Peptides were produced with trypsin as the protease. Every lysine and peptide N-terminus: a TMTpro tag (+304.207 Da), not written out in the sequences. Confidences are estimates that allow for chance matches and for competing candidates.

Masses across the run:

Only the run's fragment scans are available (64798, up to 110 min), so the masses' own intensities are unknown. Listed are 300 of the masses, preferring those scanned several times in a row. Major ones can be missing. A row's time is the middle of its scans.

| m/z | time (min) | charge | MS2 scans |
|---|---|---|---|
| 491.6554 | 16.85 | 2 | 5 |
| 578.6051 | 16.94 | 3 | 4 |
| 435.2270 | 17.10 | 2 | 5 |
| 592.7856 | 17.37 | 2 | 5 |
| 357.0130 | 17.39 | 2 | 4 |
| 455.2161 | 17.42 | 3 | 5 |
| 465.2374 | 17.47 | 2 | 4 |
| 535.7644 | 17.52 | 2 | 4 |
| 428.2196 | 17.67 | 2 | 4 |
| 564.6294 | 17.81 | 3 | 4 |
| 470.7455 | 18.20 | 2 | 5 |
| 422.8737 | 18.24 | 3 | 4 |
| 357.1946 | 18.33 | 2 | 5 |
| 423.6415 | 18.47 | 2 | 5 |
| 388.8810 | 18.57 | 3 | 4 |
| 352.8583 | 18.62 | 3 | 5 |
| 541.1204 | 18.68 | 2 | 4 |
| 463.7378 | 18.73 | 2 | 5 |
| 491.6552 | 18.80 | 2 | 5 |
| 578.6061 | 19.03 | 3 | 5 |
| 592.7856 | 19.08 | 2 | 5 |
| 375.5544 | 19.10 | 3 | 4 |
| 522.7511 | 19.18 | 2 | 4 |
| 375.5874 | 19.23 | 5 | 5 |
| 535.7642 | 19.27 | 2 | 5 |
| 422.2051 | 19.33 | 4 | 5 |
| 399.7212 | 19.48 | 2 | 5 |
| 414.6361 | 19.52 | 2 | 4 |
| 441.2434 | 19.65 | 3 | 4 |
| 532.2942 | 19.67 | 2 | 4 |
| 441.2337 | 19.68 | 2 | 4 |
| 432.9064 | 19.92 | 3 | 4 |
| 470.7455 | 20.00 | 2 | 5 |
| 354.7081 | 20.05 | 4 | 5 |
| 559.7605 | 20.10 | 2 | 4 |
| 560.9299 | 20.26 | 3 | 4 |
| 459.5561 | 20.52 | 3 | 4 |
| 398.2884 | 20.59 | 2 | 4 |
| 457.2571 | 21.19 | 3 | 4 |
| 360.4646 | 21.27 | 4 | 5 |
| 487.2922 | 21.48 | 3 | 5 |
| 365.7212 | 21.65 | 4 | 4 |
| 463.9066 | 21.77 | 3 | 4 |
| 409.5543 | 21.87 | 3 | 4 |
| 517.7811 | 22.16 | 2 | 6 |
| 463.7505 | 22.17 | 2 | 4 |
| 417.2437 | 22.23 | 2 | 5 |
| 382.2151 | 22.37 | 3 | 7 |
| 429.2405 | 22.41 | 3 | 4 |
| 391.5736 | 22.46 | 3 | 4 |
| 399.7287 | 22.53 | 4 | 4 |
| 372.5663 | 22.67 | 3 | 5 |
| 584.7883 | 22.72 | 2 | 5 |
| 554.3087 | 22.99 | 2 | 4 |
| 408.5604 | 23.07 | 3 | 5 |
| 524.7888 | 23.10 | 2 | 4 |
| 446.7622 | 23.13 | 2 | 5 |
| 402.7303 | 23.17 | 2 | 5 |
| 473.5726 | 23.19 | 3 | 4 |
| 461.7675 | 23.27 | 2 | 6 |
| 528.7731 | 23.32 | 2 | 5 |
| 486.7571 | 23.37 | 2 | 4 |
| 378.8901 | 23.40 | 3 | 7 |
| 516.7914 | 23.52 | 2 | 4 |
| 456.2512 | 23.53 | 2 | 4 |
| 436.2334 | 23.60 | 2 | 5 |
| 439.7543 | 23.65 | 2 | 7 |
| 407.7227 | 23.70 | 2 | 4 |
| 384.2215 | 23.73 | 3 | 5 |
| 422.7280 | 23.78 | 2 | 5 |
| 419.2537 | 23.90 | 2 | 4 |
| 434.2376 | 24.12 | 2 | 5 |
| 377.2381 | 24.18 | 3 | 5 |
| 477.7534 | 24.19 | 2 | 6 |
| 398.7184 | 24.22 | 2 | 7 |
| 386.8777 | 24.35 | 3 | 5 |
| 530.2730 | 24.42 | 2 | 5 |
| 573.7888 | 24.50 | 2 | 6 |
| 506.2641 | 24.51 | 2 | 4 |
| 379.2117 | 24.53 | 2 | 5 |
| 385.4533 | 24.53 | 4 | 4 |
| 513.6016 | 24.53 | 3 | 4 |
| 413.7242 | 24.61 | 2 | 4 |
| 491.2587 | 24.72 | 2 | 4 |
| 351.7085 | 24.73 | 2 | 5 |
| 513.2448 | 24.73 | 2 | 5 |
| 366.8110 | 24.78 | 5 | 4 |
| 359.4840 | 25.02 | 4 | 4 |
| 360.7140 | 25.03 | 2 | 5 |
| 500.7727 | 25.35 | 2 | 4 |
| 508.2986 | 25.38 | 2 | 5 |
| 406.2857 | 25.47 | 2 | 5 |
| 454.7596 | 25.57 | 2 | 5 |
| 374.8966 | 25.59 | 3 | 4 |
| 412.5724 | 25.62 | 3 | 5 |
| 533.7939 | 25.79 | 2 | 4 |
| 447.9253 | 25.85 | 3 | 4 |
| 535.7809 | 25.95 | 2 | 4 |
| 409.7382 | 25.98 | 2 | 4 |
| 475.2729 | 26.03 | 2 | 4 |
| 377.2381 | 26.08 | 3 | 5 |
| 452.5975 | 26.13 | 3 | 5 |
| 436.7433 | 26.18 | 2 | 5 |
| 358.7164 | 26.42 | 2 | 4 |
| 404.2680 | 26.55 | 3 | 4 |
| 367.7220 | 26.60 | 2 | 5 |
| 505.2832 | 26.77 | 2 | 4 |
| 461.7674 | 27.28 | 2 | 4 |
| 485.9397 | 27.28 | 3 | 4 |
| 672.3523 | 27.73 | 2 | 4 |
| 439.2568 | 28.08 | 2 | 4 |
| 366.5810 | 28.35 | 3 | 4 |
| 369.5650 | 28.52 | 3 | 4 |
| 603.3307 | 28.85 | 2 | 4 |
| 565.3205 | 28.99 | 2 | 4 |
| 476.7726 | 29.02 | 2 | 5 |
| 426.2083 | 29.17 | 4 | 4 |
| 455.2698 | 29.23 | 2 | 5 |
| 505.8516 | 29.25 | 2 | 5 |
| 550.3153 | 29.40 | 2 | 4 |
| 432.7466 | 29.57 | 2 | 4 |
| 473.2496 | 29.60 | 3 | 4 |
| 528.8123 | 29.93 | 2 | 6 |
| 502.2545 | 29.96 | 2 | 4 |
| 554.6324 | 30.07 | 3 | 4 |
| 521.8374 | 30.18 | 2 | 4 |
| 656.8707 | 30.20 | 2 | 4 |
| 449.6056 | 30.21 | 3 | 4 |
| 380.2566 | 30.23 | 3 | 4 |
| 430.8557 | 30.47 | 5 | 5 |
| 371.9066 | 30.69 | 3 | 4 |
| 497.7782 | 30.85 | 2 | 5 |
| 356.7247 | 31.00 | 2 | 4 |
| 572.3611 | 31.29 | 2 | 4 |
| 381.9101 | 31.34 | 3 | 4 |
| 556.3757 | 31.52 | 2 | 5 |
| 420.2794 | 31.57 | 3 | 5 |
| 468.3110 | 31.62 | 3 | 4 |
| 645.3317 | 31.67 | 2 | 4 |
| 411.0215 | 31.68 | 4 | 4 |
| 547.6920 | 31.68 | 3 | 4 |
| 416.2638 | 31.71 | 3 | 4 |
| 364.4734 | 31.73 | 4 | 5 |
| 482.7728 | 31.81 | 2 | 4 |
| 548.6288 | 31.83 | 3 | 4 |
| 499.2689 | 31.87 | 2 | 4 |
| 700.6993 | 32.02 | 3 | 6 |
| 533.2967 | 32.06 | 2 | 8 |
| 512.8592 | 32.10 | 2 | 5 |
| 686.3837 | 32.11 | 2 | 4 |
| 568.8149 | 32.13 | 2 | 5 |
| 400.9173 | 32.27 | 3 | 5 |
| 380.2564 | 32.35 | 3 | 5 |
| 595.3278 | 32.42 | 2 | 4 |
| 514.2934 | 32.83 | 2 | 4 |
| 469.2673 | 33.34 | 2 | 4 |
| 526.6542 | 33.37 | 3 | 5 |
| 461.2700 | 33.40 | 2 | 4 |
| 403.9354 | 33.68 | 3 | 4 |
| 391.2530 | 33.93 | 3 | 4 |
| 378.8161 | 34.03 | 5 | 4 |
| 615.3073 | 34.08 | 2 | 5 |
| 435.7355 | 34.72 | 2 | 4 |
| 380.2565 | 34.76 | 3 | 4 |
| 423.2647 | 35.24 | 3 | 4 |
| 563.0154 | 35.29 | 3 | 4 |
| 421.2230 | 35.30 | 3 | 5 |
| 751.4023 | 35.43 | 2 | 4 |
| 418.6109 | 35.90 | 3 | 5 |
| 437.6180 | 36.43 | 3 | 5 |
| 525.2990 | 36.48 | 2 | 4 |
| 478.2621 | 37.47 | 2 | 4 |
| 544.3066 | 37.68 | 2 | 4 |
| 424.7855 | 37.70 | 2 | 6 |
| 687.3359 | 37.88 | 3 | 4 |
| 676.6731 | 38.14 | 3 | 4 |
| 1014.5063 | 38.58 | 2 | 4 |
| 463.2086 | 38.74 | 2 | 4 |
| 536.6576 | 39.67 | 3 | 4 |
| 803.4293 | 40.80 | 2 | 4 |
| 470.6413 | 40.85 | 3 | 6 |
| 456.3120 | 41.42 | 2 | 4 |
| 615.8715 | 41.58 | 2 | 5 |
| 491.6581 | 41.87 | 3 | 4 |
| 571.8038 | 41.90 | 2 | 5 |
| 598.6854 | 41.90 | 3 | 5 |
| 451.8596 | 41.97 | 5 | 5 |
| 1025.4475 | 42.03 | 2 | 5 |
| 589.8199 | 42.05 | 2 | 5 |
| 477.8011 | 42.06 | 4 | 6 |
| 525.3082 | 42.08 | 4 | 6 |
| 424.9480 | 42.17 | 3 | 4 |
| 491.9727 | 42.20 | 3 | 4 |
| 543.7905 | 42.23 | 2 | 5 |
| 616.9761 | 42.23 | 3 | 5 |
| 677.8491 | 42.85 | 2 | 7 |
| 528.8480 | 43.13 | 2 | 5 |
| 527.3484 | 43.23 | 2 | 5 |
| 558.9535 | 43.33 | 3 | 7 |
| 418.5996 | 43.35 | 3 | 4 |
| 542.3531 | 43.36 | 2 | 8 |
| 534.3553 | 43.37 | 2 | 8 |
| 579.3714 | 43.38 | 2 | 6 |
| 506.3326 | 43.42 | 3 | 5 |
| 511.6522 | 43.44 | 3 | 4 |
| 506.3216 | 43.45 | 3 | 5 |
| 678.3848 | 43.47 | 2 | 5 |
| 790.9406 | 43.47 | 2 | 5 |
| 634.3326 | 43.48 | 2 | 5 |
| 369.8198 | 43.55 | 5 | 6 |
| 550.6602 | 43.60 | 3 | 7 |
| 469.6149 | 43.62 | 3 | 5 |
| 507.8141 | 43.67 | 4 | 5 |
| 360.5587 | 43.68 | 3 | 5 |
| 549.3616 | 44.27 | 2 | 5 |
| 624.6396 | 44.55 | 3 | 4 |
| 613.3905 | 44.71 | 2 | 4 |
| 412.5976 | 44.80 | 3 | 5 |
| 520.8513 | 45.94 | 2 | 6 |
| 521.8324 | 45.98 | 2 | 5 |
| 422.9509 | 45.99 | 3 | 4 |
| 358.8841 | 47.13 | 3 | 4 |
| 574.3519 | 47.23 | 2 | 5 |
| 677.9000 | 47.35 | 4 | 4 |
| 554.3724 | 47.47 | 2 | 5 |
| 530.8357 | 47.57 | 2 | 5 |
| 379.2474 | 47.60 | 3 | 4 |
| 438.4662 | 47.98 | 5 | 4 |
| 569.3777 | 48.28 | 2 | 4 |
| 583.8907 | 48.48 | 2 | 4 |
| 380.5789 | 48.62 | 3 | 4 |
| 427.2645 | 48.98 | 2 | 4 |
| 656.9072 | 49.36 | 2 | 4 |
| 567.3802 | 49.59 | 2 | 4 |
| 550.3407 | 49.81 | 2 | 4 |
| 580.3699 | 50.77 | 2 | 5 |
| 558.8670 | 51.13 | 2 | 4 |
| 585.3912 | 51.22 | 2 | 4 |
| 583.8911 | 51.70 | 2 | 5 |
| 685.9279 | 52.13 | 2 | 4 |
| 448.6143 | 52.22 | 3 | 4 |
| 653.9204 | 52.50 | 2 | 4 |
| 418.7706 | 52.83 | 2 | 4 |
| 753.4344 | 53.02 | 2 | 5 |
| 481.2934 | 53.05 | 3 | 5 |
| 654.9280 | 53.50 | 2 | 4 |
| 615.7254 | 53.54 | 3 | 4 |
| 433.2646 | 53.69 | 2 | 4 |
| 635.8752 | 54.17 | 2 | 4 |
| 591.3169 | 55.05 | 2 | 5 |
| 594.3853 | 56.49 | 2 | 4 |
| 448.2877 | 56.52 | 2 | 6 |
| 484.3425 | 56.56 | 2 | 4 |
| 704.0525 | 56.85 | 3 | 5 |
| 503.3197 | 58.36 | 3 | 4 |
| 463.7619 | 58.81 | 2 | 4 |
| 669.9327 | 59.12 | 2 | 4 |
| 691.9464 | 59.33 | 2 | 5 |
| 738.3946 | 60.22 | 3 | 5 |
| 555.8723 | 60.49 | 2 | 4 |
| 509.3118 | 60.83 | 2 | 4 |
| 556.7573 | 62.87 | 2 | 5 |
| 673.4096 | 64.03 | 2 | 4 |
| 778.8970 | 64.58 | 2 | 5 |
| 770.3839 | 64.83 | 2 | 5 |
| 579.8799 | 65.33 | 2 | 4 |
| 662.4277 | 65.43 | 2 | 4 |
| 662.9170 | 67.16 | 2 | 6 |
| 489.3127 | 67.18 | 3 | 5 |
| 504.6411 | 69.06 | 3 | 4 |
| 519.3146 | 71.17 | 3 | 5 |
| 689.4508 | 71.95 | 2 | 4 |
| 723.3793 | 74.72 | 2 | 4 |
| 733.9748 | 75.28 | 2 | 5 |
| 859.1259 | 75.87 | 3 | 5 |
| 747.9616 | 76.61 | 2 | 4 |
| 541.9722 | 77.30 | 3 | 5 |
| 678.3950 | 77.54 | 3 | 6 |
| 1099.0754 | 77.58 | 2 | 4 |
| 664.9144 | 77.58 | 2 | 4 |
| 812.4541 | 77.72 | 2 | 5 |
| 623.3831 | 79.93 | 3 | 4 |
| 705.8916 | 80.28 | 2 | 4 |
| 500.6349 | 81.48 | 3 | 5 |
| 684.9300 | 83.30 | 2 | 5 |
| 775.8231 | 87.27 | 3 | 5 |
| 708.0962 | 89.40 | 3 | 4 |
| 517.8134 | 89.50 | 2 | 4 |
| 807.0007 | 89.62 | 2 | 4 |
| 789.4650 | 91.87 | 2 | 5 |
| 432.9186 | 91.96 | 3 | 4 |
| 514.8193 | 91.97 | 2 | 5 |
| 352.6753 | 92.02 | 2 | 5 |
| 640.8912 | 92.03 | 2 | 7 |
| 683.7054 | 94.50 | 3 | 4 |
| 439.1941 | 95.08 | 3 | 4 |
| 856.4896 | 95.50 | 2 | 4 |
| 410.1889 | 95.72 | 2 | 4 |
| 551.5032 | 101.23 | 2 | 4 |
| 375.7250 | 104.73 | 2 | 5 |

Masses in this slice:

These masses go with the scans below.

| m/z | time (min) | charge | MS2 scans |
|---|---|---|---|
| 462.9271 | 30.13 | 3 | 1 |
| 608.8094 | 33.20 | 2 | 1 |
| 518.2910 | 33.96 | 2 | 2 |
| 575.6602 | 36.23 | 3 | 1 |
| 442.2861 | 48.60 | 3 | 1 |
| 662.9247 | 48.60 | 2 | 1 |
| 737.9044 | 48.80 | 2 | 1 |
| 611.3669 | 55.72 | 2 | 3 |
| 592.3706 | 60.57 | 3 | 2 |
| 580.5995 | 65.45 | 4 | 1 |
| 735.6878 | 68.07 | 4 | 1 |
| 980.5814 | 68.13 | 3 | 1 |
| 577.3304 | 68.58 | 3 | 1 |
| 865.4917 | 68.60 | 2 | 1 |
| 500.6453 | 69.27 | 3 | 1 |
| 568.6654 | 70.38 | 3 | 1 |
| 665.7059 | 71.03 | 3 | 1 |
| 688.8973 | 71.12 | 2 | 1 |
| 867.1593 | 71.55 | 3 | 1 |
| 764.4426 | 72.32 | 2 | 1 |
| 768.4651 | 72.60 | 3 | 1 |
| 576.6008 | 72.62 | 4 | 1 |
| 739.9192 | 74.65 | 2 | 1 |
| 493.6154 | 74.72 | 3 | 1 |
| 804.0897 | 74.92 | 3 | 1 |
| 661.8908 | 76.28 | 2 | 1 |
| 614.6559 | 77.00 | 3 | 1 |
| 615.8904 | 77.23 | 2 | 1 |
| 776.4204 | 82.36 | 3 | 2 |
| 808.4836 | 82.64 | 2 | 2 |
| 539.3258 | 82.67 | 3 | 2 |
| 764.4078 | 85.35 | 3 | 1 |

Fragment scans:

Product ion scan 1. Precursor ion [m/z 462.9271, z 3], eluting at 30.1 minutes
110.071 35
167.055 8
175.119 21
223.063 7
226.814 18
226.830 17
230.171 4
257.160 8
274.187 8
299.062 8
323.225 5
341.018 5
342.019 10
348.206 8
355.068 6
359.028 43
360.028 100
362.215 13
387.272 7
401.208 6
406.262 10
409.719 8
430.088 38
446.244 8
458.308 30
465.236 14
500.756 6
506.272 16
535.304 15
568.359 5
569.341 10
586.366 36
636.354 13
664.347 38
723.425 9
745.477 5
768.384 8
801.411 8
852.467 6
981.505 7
Assignments:
y1	175.119
y2	274.187
y3	387.272
y4	458.308
y5	586.366
y6	723.425
y6^2	362.215
y7	852.467
y8	981.505
b1	406.262
b2	535.304
b3	664.347
b4	801.411
b4^2	401.208
b5^2	465.236
b6^2	500.756
y2-17	257.160
y5-17	569.341
a3	636.354
imm H	110.071
Peptide call: TEEHQAIVR
Confidence: very high, 99%

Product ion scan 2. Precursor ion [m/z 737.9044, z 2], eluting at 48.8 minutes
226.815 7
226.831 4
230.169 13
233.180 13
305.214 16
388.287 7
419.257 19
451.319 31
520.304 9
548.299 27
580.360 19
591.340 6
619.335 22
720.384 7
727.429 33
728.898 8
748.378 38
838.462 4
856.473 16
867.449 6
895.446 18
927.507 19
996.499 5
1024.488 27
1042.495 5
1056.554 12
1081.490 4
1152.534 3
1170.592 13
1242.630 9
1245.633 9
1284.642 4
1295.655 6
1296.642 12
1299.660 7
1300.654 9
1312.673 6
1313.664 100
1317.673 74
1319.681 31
Assignments:
y1	451.319
y2	580.360
y3	727.429
y4	856.473
y5	927.507
y6	1056.554
b1	419.257
b2	548.299
b3	619.335
b4	748.378
b5	895.446
b6	1024.488
y4-18	838.462
a2	520.304
a3	591.340
a4	720.384
a5	867.449
a6	996.499
precursor-18^2	728.898
tag ion	305.214
Peptide call: NEAEFEK
Confidence: very high, 99%

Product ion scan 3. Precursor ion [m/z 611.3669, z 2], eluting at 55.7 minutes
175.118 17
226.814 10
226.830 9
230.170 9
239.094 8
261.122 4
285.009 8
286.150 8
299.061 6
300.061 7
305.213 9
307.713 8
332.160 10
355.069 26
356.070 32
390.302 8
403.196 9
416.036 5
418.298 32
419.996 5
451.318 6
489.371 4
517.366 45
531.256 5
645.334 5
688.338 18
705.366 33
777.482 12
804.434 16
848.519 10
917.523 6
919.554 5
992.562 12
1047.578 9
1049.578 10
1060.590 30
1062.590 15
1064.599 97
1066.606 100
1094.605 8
Assignments:
y1	175.118
y6	705.366
y7	804.434
b1	418.298
b2	517.366
b4	777.482
b5	848.519
b6	919.554
y2-17	286.150
y6-17	688.338
a1	390.302
a2	489.371
int. PYA	332.160
int. PYAA	403.196
int. PYAAQ	531.256
tag ion	305.213
Peptide call: LVPYAAQR
Confidence: very high, 99%

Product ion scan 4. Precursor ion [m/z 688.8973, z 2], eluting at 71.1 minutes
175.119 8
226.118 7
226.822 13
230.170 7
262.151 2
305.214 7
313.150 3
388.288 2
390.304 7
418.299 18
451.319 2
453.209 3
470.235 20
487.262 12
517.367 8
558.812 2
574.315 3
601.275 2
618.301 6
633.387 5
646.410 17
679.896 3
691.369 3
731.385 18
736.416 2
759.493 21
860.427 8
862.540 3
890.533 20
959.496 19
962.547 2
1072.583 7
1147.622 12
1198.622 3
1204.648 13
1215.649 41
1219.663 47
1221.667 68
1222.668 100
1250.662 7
Assignments:
y1	175.119
y2	262.151
y4	487.262
y5	618.301
y6	731.385
y7	860.427
y8	959.496
b1	418.299
b2	517.367
b3	646.410
b4	759.493
b5	890.533
y4-17	470.235
y5-17	601.275
a1	390.304
a5	862.540
precursor-18^2	679.896
int. PQS	313.150
tag ion	305.214
Peptide call: LVELMPQSR
Confidence: very high, 99%

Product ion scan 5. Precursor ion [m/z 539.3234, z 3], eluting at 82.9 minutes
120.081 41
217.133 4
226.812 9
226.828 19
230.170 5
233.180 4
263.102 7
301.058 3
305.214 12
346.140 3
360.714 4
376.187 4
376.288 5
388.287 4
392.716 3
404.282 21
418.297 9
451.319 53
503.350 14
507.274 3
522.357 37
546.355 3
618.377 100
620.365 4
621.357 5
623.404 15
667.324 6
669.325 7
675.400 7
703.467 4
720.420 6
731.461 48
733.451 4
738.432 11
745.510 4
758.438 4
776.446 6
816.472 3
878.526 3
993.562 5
Assignments:
y1	451.319
y2	522.357
y3	623.404
y4	738.432
b1	404.282
b2	503.350
b3	618.377
b4	731.461
b5	878.526
b6	993.562
y4-18	720.420
y4-18^2	360.714
a1	376.288
a4	703.467
int. FD	263.102
int. DLF	376.187
imm F	120.081
tag ion	305.214
Peptide call: VVDLFDTAK
Confidence: very high, 99%

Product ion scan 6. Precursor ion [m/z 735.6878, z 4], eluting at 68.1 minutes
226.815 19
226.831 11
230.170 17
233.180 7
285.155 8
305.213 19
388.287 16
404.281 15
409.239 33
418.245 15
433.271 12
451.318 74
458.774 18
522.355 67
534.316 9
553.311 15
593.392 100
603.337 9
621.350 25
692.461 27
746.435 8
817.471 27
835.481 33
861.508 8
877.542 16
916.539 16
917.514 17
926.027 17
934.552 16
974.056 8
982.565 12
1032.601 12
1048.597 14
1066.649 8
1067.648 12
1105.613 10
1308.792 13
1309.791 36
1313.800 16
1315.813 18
Assignments:
y1	451.318
y2	522.355
y3	593.392
y4	692.461
y6	877.542
b1	433.271
b2	534.316
b3	621.350
b5	835.481
b6	934.552
b7	1048.597
b8	1105.613
b11^2	861.508
b12^2	926.027
b13^2	982.565
b3-18	603.337
b5-18	817.471
b6-18	916.539
b13-17^2	974.056
int. VGQ	285.155
int. PSKE	746.435
tag ion	305.213
Peptide call: QTSLTVNGPSKELVGQVAAK
Confidence: very high, 99%

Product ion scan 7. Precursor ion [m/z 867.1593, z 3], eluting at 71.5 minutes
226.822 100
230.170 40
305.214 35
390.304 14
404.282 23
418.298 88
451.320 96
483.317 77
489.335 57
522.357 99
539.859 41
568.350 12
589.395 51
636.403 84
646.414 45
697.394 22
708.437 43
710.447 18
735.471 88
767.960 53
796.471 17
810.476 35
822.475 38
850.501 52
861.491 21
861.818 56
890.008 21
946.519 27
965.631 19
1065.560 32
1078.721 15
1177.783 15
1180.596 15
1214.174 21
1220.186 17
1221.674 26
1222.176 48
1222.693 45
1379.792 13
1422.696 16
Assignments:
y1	451.320
y2	522.357
y3	708.437
y4	822.475
y7	1065.560
y8	1180.596
y10	1422.696
b1	418.298
b3	965.631
b3^2	483.317
b4	1078.721
b4^2	539.859
b5	1177.783
b5^2	589.395
b6^2	646.414
b7^2	710.447
b8^2	767.960
b9^2	796.471
b12^2	946.519
a1	390.304
precursor-17^3	861.491
tag ion	305.214
precursor-17^3 13C	861.818
Peptide call: LKDLVNQDGGENWAK
Confidence: very high, 99%

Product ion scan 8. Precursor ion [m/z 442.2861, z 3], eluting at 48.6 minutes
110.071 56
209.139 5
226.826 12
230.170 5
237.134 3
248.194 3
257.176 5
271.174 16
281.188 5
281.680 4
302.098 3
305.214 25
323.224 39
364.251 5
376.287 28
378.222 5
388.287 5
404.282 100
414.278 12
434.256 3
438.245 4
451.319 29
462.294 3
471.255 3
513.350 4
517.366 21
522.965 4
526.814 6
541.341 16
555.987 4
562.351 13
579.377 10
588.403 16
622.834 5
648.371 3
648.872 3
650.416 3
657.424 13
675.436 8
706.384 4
Assignments:
y1	451.319
y2	579.377
y3	650.416
b1	404.282
b2	517.366
b3	588.403
b4	675.436
y2-17	562.351
y2-17^2	281.680
b4-18	657.424
a1	376.287
tag ion	305.214
Peptide call: VIASAQK
Confidence: very high, 99%

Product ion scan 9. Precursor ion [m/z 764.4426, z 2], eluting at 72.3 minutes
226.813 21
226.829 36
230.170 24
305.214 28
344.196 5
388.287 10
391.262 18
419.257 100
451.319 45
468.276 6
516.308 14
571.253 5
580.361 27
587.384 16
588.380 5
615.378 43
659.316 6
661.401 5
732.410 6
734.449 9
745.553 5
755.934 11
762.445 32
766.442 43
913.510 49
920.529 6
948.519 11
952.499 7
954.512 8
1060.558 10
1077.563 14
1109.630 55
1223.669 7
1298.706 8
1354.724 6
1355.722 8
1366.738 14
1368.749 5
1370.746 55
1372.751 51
Assignments:
y1	451.319
y2	580.361
y3	766.442
y4	913.510
y6	1109.630
b1	419.257
b2	516.308
b3	615.378
b4	762.445
b5	948.519
b6	1077.563
a1	391.262
a3	587.384
a4	734.449
a5	920.529
precursor-17^2	755.934
int. PVF	344.196
int. PVFWE	659.316
tag ion	305.214
Peptide call: NPVFWEK
Confidence: very high, 99%

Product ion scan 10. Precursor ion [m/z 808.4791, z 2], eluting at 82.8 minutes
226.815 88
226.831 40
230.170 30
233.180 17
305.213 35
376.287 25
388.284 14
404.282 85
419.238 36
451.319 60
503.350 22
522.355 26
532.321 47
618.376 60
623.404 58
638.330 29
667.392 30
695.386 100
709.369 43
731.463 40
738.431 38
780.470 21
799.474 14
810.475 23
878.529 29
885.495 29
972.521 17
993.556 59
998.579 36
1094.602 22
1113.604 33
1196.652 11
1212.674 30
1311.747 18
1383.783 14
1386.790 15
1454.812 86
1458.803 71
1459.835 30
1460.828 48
The same neutral mass as scan 5, in a different charge state and at about the same time. Recurring here: that scan's b3, b4, b5, b6, y1, y2, y3 and y4.
Assignments:
y1	451.319
y2	522.355
y3	623.404
y4	738.431
y5	885.495
y6	998.579
y7	1113.604
y8	1212.674
b1	404.282
b2	503.350
b3	618.376
b4	731.463
b5	878.529
b6	993.556
b7	1094.602
a1	376.287
precursor-18^2	799.474
tag ion	305.213
Peptide call: VVDLFDTAK
Confidence: very high, 99%

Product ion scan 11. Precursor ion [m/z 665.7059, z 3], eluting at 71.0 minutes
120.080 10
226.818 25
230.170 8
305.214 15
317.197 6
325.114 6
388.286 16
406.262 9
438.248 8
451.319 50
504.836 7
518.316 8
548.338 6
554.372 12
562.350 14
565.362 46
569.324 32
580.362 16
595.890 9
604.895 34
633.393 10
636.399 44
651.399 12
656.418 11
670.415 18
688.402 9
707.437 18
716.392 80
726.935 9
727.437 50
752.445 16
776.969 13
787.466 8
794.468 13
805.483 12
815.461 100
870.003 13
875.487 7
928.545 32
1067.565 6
Assignments:
y1	451.319
y2	565.362
y3	636.399
y4	707.437
y5	794.468
y8	1067.565
b1	406.262
b2	569.324
b3	716.392
b4	815.461
b5	928.545
y2-17	548.338
a3	688.402
a4	787.466
imm F	120.080
tag ion	305.214
Peptide call: TYFVLN[Deamidated]GTSAANK
Confidence: high, 95%

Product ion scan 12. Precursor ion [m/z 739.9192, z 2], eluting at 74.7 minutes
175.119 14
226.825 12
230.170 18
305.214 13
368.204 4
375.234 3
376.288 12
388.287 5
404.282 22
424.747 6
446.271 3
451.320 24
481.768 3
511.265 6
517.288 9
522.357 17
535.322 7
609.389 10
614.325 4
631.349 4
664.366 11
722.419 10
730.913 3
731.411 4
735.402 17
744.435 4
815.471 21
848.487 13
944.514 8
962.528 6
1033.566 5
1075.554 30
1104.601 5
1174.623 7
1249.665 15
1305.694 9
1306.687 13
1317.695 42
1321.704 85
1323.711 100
Assignments:
y1	175.119
y3	375.234
y4	446.271
y6	631.349
y7	744.435
y8	815.471
y9	944.514
y10	1075.554
b1	404.282
b2	535.322
b3	664.366
b4	735.402
b5	848.487
b6	962.528
b7	1033.566
b8	1104.601
y6-17	614.325
a1	376.288
precursor-18^2	730.913
precursor-17^2	731.411
tag ion	305.214
Peptide call: VMEALNAASLR
Confidence: very high, 99%

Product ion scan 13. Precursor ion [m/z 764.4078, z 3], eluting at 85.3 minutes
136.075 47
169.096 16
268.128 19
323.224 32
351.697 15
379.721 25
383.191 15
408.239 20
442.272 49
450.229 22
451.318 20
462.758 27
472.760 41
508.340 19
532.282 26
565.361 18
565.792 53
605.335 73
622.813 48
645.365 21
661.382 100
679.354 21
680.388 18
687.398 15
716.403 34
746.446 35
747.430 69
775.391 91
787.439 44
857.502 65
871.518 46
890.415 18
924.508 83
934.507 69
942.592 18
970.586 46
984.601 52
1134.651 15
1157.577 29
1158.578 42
Assignments:
y5	532.282
y6	645.365
y7	716.403
y8	787.439
y9	934.507
b1	442.272
b2	605.335
b3^2	351.697
b4^2	408.239
b5^2	472.760
b7^2	565.792
b8^2	622.813
b9^2	679.354
imm Y	136.075
Peptide call: HYPLEADNIFAAIAATNR
Confidence: very high, 99%
Another precursor seems to contribute: IENPLLPTSVPFDNK/3 at m/z 764.77, with y1 451.318, y2 565.361, b3 661.382, y3 680.388, b5 871.518, y5 924.508, b6 984.601

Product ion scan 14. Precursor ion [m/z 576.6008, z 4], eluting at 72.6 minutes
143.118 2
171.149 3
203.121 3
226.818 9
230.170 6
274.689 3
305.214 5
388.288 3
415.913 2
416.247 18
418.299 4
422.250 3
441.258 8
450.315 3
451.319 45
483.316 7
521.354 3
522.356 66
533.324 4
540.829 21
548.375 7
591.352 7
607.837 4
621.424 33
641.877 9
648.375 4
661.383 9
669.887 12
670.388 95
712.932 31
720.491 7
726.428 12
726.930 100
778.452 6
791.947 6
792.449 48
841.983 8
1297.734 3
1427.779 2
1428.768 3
Assignments:
y1	451.319
y2	522.356
y3	621.424
y4	720.491
y10^2	669.887
b1	418.299
b2	533.324
b3^2	483.316
b4^2	540.829
b5^2	591.352
b6^2	641.877
b7^2	670.388
b8^2	726.930
b9^2	792.449
b10^2	841.983
b7-18^2	661.383
tag ion	305.214
Peptide call: LDKDTTGLMVVAK
Confidence: very high, 99%

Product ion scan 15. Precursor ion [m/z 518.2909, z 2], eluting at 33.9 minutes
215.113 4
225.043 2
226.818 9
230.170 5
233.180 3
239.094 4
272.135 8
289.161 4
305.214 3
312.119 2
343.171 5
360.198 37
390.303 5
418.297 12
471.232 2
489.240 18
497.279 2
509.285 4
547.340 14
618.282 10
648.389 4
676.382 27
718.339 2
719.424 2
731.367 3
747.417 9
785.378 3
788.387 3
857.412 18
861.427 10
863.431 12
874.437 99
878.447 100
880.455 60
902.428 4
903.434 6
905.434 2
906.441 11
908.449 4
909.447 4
Assignments:
y3	289.161
y4	360.198
y5	489.240
y6	618.282
b1	418.297
b2	547.340
b3	676.382
b4	747.417
y2-17	215.113
y3-17	272.135
y4-17	343.171
y5-18	471.232
a1	390.303
a3	648.389
a4	719.424
precursor-18^2	509.285
tag ion	305.214
Peptide call: IEEAGGR
Confidence: very high, 99%

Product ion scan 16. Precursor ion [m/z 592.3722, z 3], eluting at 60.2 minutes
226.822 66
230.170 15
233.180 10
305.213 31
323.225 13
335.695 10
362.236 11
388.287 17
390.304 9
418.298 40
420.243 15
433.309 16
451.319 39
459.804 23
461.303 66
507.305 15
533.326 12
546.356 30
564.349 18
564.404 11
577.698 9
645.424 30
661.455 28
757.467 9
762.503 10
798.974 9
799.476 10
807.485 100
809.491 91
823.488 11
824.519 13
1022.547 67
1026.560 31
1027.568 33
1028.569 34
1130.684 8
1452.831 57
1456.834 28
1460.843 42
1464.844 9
Assignments:
y1	451.319
y2	564.404
y3	661.455
y4	762.503
y5^2	459.804
y7	1130.684
b1	418.298
b2	546.356
b3	645.424
b6^2	507.305
y1-18	433.309
a1	390.304
tag ion	305.213
Peptide call: IQVPDRTPLK
Confidence: very high, 99%

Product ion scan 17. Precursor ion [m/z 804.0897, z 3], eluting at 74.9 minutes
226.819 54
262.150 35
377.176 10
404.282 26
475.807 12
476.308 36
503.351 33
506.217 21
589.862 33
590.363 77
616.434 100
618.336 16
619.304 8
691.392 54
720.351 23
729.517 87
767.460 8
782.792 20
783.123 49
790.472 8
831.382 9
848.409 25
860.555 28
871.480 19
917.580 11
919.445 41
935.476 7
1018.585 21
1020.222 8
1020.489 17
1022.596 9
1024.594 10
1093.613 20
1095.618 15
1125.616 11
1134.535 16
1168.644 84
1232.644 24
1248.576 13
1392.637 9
Assignments:
y2	262.150
y3	377.176
y4	506.217
y5	619.304
y6	720.351
y7	848.409
y8	919.445
y9	1020.489
y10	1134.535
y11	1248.576
y13	1392.637
b1	404.282
b2	503.351
b3	616.434
b4	729.517
b5	860.555
b6	917.580
y7-17	831.382
Peptide call: VVLIMGTGSNNTAQTIEDSR
Confidence: very high, 99%

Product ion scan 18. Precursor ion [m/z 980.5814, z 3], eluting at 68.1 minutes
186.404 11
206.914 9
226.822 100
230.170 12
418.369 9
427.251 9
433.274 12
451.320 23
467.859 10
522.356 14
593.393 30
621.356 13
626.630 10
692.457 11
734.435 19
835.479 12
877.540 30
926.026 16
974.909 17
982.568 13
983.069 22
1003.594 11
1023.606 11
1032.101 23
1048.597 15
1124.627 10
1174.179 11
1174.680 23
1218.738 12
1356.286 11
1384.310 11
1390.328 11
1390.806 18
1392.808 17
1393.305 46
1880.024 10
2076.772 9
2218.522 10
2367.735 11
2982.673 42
Same neutral mass as scan 6, at another charge and at about the same time. Recurring here: scan 6's b7, b12^2, b13^2, y1, y2, y3, y4 and y6.
Assignments:
y1	451.320
y2	522.356
y3	593.393
y4	692.457
y6	877.540
y9	1218.738
y14^2	1003.594
b1	433.274
b3	621.356
b4	734.435
b5	835.479
b7	1048.597
b12^2	926.026
b13^2	982.568
b14^2	1032.101
b17^2	1174.179
precursor-17^3	974.909
b13^2 13C	983.069
b17^2 13C	1174.680
Peptide call: QTSLTVNGPSKELVGQVAAK
Confidence: very high, 99%

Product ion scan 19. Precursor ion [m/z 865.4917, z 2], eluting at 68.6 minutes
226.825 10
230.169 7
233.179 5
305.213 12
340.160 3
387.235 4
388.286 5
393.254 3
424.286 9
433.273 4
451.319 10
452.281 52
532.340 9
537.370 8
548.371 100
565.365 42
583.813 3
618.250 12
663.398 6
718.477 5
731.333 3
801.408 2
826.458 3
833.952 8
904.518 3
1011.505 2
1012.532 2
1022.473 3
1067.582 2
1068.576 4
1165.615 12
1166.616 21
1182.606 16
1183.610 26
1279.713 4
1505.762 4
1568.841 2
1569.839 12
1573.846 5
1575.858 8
Assignments:
y1	451.319
y2	548.371
y3	663.398
y4	826.458
y8	1165.615
b1	452.281
b2	565.365
b6	904.518
b7	1067.582
b8	1182.606
a1	424.286
a2	537.370
int. PGGQ	340.160
int. PGGQYD	618.250
tag ion	305.213
Peptide call: FLPGGQYDPK
Confidence: very high, 99%

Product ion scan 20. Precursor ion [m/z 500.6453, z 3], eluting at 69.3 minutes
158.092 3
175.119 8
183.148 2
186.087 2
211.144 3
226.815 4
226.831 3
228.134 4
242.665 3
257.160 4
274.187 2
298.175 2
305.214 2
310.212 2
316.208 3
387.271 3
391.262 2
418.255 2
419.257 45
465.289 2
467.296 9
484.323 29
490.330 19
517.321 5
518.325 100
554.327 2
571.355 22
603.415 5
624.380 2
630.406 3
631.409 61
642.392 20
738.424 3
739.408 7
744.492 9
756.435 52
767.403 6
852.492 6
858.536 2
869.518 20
Assignments:
y1	175.119
y2	274.187
y3	387.271
y4	484.323
y4^2	242.665
y5	571.355
y6	642.392
y7	756.435
y8	869.518
b1	419.257
b2	518.325
b3	631.409
b4	744.492
b5	858.536
y1-17	158.092
y2-17	257.160
y4-17	467.296
y5-17	554.327
y6-18	624.380
y7-18	738.424
y7-17	739.408
y8-17	852.492
a1	391.262
a2	490.330
a3	603.415
int. PI-28	183.148
int. NA	186.087
int. PI	211.144
int. IN	228.134
int. SPI	298.175
int. PIV	310.212
tag ion	305.214
Peptide call: NVLINASPIVR
Confidence: very high, 99%

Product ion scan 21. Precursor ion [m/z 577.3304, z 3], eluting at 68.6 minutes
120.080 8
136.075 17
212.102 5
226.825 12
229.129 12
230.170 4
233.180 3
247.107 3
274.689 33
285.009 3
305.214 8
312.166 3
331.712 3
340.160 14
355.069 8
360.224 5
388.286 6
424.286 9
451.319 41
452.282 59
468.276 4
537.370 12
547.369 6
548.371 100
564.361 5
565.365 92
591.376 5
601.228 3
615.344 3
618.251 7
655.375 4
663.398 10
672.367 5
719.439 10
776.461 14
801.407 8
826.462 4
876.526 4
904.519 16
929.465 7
Same neutral mass as scan 19, in a different charge state and at about the same time. Recurring here: scan 19's b1, b2, b6, y1, y2, y3 and y4.
Assignments:
y1	451.319
y2	548.371
y2^2	274.689
y3	663.398
y4	826.462
b1	452.282
b2	565.365
b4	719.439
b5	776.461
b6	904.519
a1	424.286
a2	537.370
a6	876.526
int. PGG	212.102
int. PGGQ	340.160
int. PGGQYD	618.251
imm F	120.080
imm Y	136.075
tag ion	305.214
Peptide call: FLPGGQYDPK
Confidence: very high, 99%
Another precursor seems to contribute: YFGEAGFGM[Oxidation]K/3 at m/z 577.64, with b2 615.344, y3 655.375, b3 672.367, b4 801.407, b6 929.465

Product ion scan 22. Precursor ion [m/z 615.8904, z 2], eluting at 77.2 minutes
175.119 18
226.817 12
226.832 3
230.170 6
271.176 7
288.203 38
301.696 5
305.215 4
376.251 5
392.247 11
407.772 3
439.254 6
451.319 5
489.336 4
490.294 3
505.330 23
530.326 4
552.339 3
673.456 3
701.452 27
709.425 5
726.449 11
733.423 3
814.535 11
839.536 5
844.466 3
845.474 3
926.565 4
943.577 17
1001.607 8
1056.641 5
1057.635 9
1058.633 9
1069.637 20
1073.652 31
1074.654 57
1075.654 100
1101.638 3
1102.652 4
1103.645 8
Assignments:
y1	175.119
y2	288.203
y4	530.326
y6	726.449
y7	839.536
b1	392.247
b2	505.330
b4	701.452
b5	814.535
b6	943.577
y2-17	271.176
y6-17	709.425
a4	673.456
int. PVLE	439.254
int. PVLEL	552.339
tag ion	305.215
Peptide call: SLPVLELR
Confidence: very high, 99%

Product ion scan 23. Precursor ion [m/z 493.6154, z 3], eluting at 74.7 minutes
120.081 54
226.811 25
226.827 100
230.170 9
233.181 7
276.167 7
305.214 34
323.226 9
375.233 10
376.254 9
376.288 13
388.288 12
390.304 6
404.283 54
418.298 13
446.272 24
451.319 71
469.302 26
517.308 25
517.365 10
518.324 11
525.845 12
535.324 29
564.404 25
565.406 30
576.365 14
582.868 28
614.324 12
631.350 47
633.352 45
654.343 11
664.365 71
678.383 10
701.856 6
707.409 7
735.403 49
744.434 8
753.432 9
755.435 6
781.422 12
Same neutral mass as scan 12, in a different charge state and at about the same time. Recurring here: that scan's b1, b2, b3, b4, y3, y4, y6 and y7.
Assignments:
y3	375.233
y4	446.272
y5	517.308
y6	631.350
y7	744.434
b1	404.283
b2	535.324
b3	664.365
b4	735.403
y6-17	614.324
a1	376.288
a4	707.409
tag ion	305.214
Peptide call: VMEALNAASLR
Confidence: very high, 99%

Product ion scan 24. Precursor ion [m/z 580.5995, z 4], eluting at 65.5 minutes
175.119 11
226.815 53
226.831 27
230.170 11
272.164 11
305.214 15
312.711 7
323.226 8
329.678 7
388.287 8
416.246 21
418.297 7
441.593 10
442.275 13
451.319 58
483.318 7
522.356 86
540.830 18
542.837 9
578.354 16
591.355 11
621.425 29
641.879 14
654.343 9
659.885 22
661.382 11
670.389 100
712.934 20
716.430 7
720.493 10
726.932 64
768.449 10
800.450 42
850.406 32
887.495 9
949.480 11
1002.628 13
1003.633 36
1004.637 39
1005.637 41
Against scan 14, this peptide measures about 15.99 Da heavier. Shared peaks include that scan's b5^2, b6^2, b7^2, b8^2, y1, y2, y3 and y4. Shifted by that mass, divided by the ion's charge: scan 14's b9^2 to 800.450.
Assignments:
y1	451.319
y2	522.356
y3	621.425
y4	720.493
b1	418.297
b3^2	483.318
b4^2	540.830
b5^2	591.355
b6^2	641.879
b7^2	670.389
b8^2	726.932
b9^2	800.450
b7-18^2	661.382
tag ion	305.214
Peptide call: LDKDTTGLM[Oxidation]VVAK
Confidence: very high, 99%

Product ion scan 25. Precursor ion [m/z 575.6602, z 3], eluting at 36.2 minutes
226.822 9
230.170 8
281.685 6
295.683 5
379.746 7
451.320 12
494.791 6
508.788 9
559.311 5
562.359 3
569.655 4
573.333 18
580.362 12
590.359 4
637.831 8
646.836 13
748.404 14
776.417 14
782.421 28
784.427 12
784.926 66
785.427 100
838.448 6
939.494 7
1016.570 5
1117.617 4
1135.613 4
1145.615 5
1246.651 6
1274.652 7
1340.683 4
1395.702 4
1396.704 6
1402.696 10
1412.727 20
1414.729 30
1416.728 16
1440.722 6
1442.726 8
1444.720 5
Assignments:
y1	451.320
y2	580.362
y4	838.448
y5	939.494
y7	1135.613
b2	590.359
b2^2	295.683
b6	1016.570
b6^2	508.788
b7	1145.615
b8	1274.652
b8^2	637.831
y7-18^2	559.311
y8-18	1246.651
b2-17	573.333
a2	562.359
a7	1117.617
precursor-18^3	569.655
Peptide call: REPVTEEEK
Confidence: very high, 99%

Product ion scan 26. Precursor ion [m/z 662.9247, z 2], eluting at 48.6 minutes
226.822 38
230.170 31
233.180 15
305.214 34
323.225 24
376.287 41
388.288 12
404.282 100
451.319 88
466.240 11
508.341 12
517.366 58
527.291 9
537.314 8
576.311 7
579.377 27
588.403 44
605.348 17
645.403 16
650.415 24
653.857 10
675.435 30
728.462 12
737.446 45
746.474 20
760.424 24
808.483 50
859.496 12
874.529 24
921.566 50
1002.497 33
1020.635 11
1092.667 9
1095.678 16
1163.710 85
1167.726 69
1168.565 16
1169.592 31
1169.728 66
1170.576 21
Same neutral mass as scan 8, at another charge and at about the same time. Recurring here: that scan's b1, b2, b3, b4, y1, y2 and y3.
Assignments:
y1	451.319
y2	579.377
y3	650.415
y4	737.446
y5	808.483
y6	921.566
b1	404.282
b2	517.366
b3	588.403
b4	675.435
b5	746.474
b6	874.529
b5-18	728.462
a1	376.287
tag ion	305.214
Peptide call: VIASAQK
Confidence: very high, 99%

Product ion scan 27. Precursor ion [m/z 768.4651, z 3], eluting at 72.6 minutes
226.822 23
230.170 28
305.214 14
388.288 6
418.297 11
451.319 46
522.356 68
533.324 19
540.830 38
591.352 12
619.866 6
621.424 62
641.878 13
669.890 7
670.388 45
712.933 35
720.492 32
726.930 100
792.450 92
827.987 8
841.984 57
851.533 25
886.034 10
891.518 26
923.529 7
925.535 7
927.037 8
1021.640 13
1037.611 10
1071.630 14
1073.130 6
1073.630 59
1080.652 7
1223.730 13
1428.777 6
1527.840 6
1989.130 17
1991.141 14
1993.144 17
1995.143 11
The same neutral mass as scan 14, at another charge and at about the same time. Recurring here: scan 14's b8^2, b9^2, b10^2, y1, y2, y3, y4 and y10^2.
Assignments:
y1	451.319
y2	522.356
y3	621.424
y4	720.492
y5	851.533
y7	1021.640
y9	1223.730
y10^2	669.890
y11^2	886.034
b1	418.297
b2	533.324
b4	1080.652
b4^2	540.830
b5^2	591.352
b6^2	641.878
b7^2	670.388
b8^2	726.930
b9^2	792.450
b10^2	841.984
b11^2	891.518
b12^2	927.037
tag ion	305.214
Peptide call: LDKDTTGLMVVAK
Confidence: very high, 99%

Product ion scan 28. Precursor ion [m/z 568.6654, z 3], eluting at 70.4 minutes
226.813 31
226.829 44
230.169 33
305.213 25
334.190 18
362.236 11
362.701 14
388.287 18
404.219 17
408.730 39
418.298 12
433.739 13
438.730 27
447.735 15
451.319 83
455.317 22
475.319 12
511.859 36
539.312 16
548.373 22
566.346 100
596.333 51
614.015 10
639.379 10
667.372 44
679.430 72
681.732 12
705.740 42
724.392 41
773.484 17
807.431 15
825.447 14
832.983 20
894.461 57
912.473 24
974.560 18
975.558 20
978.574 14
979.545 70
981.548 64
Assignments:
y1	451.319
y2	566.346
y3	679.430
b2	539.312
b3	596.333
b4	667.372
b5	724.392
b6	825.447
b7	912.473
b6-18	807.431
b7-18	894.461
a4	639.379
tag ion	305.213
Peptide call: FSGAGTSILDK
Confidence: very high, 99%

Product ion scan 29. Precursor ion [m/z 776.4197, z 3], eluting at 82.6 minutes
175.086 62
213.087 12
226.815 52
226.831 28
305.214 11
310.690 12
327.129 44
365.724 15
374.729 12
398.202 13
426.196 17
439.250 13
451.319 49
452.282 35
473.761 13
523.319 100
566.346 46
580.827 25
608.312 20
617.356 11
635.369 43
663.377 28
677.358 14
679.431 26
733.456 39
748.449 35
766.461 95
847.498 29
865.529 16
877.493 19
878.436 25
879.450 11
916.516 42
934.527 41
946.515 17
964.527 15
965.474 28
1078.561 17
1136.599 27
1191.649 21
Assignments:
y5	608.312
y8	878.436
y9	965.474
y10	1078.561
b4	635.369
b5	748.449
b6	877.493
b7	964.527
b4-18	617.356
b7-18	946.515
tag ion	305.214
Peptide call: ASATIESLTALSGNVGVNYR
Confidence: high, 90%

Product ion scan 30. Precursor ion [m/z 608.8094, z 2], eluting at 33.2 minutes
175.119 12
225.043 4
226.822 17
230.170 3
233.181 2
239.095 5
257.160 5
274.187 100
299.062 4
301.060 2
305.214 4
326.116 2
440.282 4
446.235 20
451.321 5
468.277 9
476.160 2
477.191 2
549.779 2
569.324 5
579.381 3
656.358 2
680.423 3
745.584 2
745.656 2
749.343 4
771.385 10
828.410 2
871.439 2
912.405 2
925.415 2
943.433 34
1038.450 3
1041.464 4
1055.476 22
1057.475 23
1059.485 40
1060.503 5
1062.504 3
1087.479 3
Assignments:
y1	175.119
y2	274.187
y4	446.235
y7	749.343
b1	468.277
b2	569.324
b3	656.358
b4	771.385
b5	828.410
b6	943.433
y2-17	257.160
b6-18	925.415
a1	440.282
tag ion	305.214
Peptide call: YTSDGDVR
Confidence: very high, 99%

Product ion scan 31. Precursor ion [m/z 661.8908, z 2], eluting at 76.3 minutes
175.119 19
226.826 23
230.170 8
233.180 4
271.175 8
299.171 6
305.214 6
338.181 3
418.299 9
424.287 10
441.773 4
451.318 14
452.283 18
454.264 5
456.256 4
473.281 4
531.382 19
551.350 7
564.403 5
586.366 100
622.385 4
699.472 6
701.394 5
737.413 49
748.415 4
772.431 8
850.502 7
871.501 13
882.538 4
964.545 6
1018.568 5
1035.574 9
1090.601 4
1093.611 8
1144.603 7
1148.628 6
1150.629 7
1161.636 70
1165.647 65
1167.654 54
Assignments:
y1	175.119
y5	473.281
y6	586.366
y7	701.394
y8	772.431
y9	871.501
b1	452.283
b2	551.350
b3	622.385
b4	737.413
b5	850.502
b7	964.545
b8	1035.574
y2-17	271.175
y5-17	456.256
a1	424.287
int. IGGA	299.171
tag ion	305.214
Peptide call: FVADIGGALR
Confidence: very high, 99%

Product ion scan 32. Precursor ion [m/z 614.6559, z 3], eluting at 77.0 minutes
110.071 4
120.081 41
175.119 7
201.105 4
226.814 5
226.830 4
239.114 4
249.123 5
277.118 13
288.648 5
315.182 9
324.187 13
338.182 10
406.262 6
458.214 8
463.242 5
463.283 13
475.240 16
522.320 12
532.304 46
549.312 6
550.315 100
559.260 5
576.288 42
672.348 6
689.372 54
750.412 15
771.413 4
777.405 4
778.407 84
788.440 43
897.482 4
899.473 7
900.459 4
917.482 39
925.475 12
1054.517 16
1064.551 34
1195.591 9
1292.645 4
Assignments:
y1	175.119
y2	338.182
y3	475.240
y4	576.288
y4^2	288.648
y5	689.372
y6	788.440
y7	917.482
y8	1064.551
y9	1195.591
y10	1292.645
b1	406.262
b2	463.283
b3	550.315
b5	778.407
b6	925.475
b7	1054.517
y3-17	458.214
y4-17	559.260
y5-17	672.348
y6-17	771.413
y7-18	899.473
y7-17	900.459
b3-18	532.304
a3	522.320
a5	750.412
a6	897.482
int. TH	239.114
int. FE-28	249.123
int. FE	277.118
imm H	110.071
imm F	120.081
Peptide call: TGSPMFEVLTHYR
Confidence: very high, 99%

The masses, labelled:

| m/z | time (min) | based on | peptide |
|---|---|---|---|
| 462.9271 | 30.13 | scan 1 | TEEHQAIVR |
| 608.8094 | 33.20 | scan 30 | YTSDGDVR |
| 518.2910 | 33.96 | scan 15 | IEEAGGR |
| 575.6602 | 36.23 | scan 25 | REPVTEEEK |
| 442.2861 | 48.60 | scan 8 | VIASAQK |
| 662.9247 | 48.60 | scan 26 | VIASAQK |
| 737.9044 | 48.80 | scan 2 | NEAEFEK |
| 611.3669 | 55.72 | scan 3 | LVPYAAQR |
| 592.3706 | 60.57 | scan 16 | IQVPDRTPLK |
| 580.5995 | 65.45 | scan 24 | LDKDTTGLM[Oxidation]VVAK |
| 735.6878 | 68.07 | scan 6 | QTSLTVNGPSKELVGQVAAK |
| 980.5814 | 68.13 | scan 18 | QTSLTVNGPSKELVGQVAAK |
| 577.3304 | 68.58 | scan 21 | FLPGGQYDPK |
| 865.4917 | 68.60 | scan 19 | FLPGGQYDPK |
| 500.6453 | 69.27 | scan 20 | NVLINASPIVR |
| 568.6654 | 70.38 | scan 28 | FSGAGTSILDK |
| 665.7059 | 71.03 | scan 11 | TYFVLN[Deamidated]GTSAANK |
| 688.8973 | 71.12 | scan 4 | LVELMPQSR |
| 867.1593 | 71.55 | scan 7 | LKDLVNQDGGENWAK |
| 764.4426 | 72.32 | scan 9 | NPVFWEK |
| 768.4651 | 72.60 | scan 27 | LDKDTTGLMVVAK |
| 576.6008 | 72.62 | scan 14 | LDKDTTGLMVVAK |
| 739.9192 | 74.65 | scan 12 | VMEALNAASLR |
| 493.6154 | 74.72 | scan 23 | VMEALNAASLR |
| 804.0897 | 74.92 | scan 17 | VVLIMGTGSNNTAQTIEDSR |
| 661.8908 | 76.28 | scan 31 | FVADIGGALR |
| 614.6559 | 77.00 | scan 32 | TGSPMFEVLTHYR |
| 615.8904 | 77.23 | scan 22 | SLPVLELR |
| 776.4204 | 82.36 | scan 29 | ASATIESLTALSGNVGVNYR |
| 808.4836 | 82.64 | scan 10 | VVDLFDTAK |
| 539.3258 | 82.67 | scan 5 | VVDLFDTAK |
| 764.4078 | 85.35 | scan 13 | HYPLEADNIFAAIAATNR |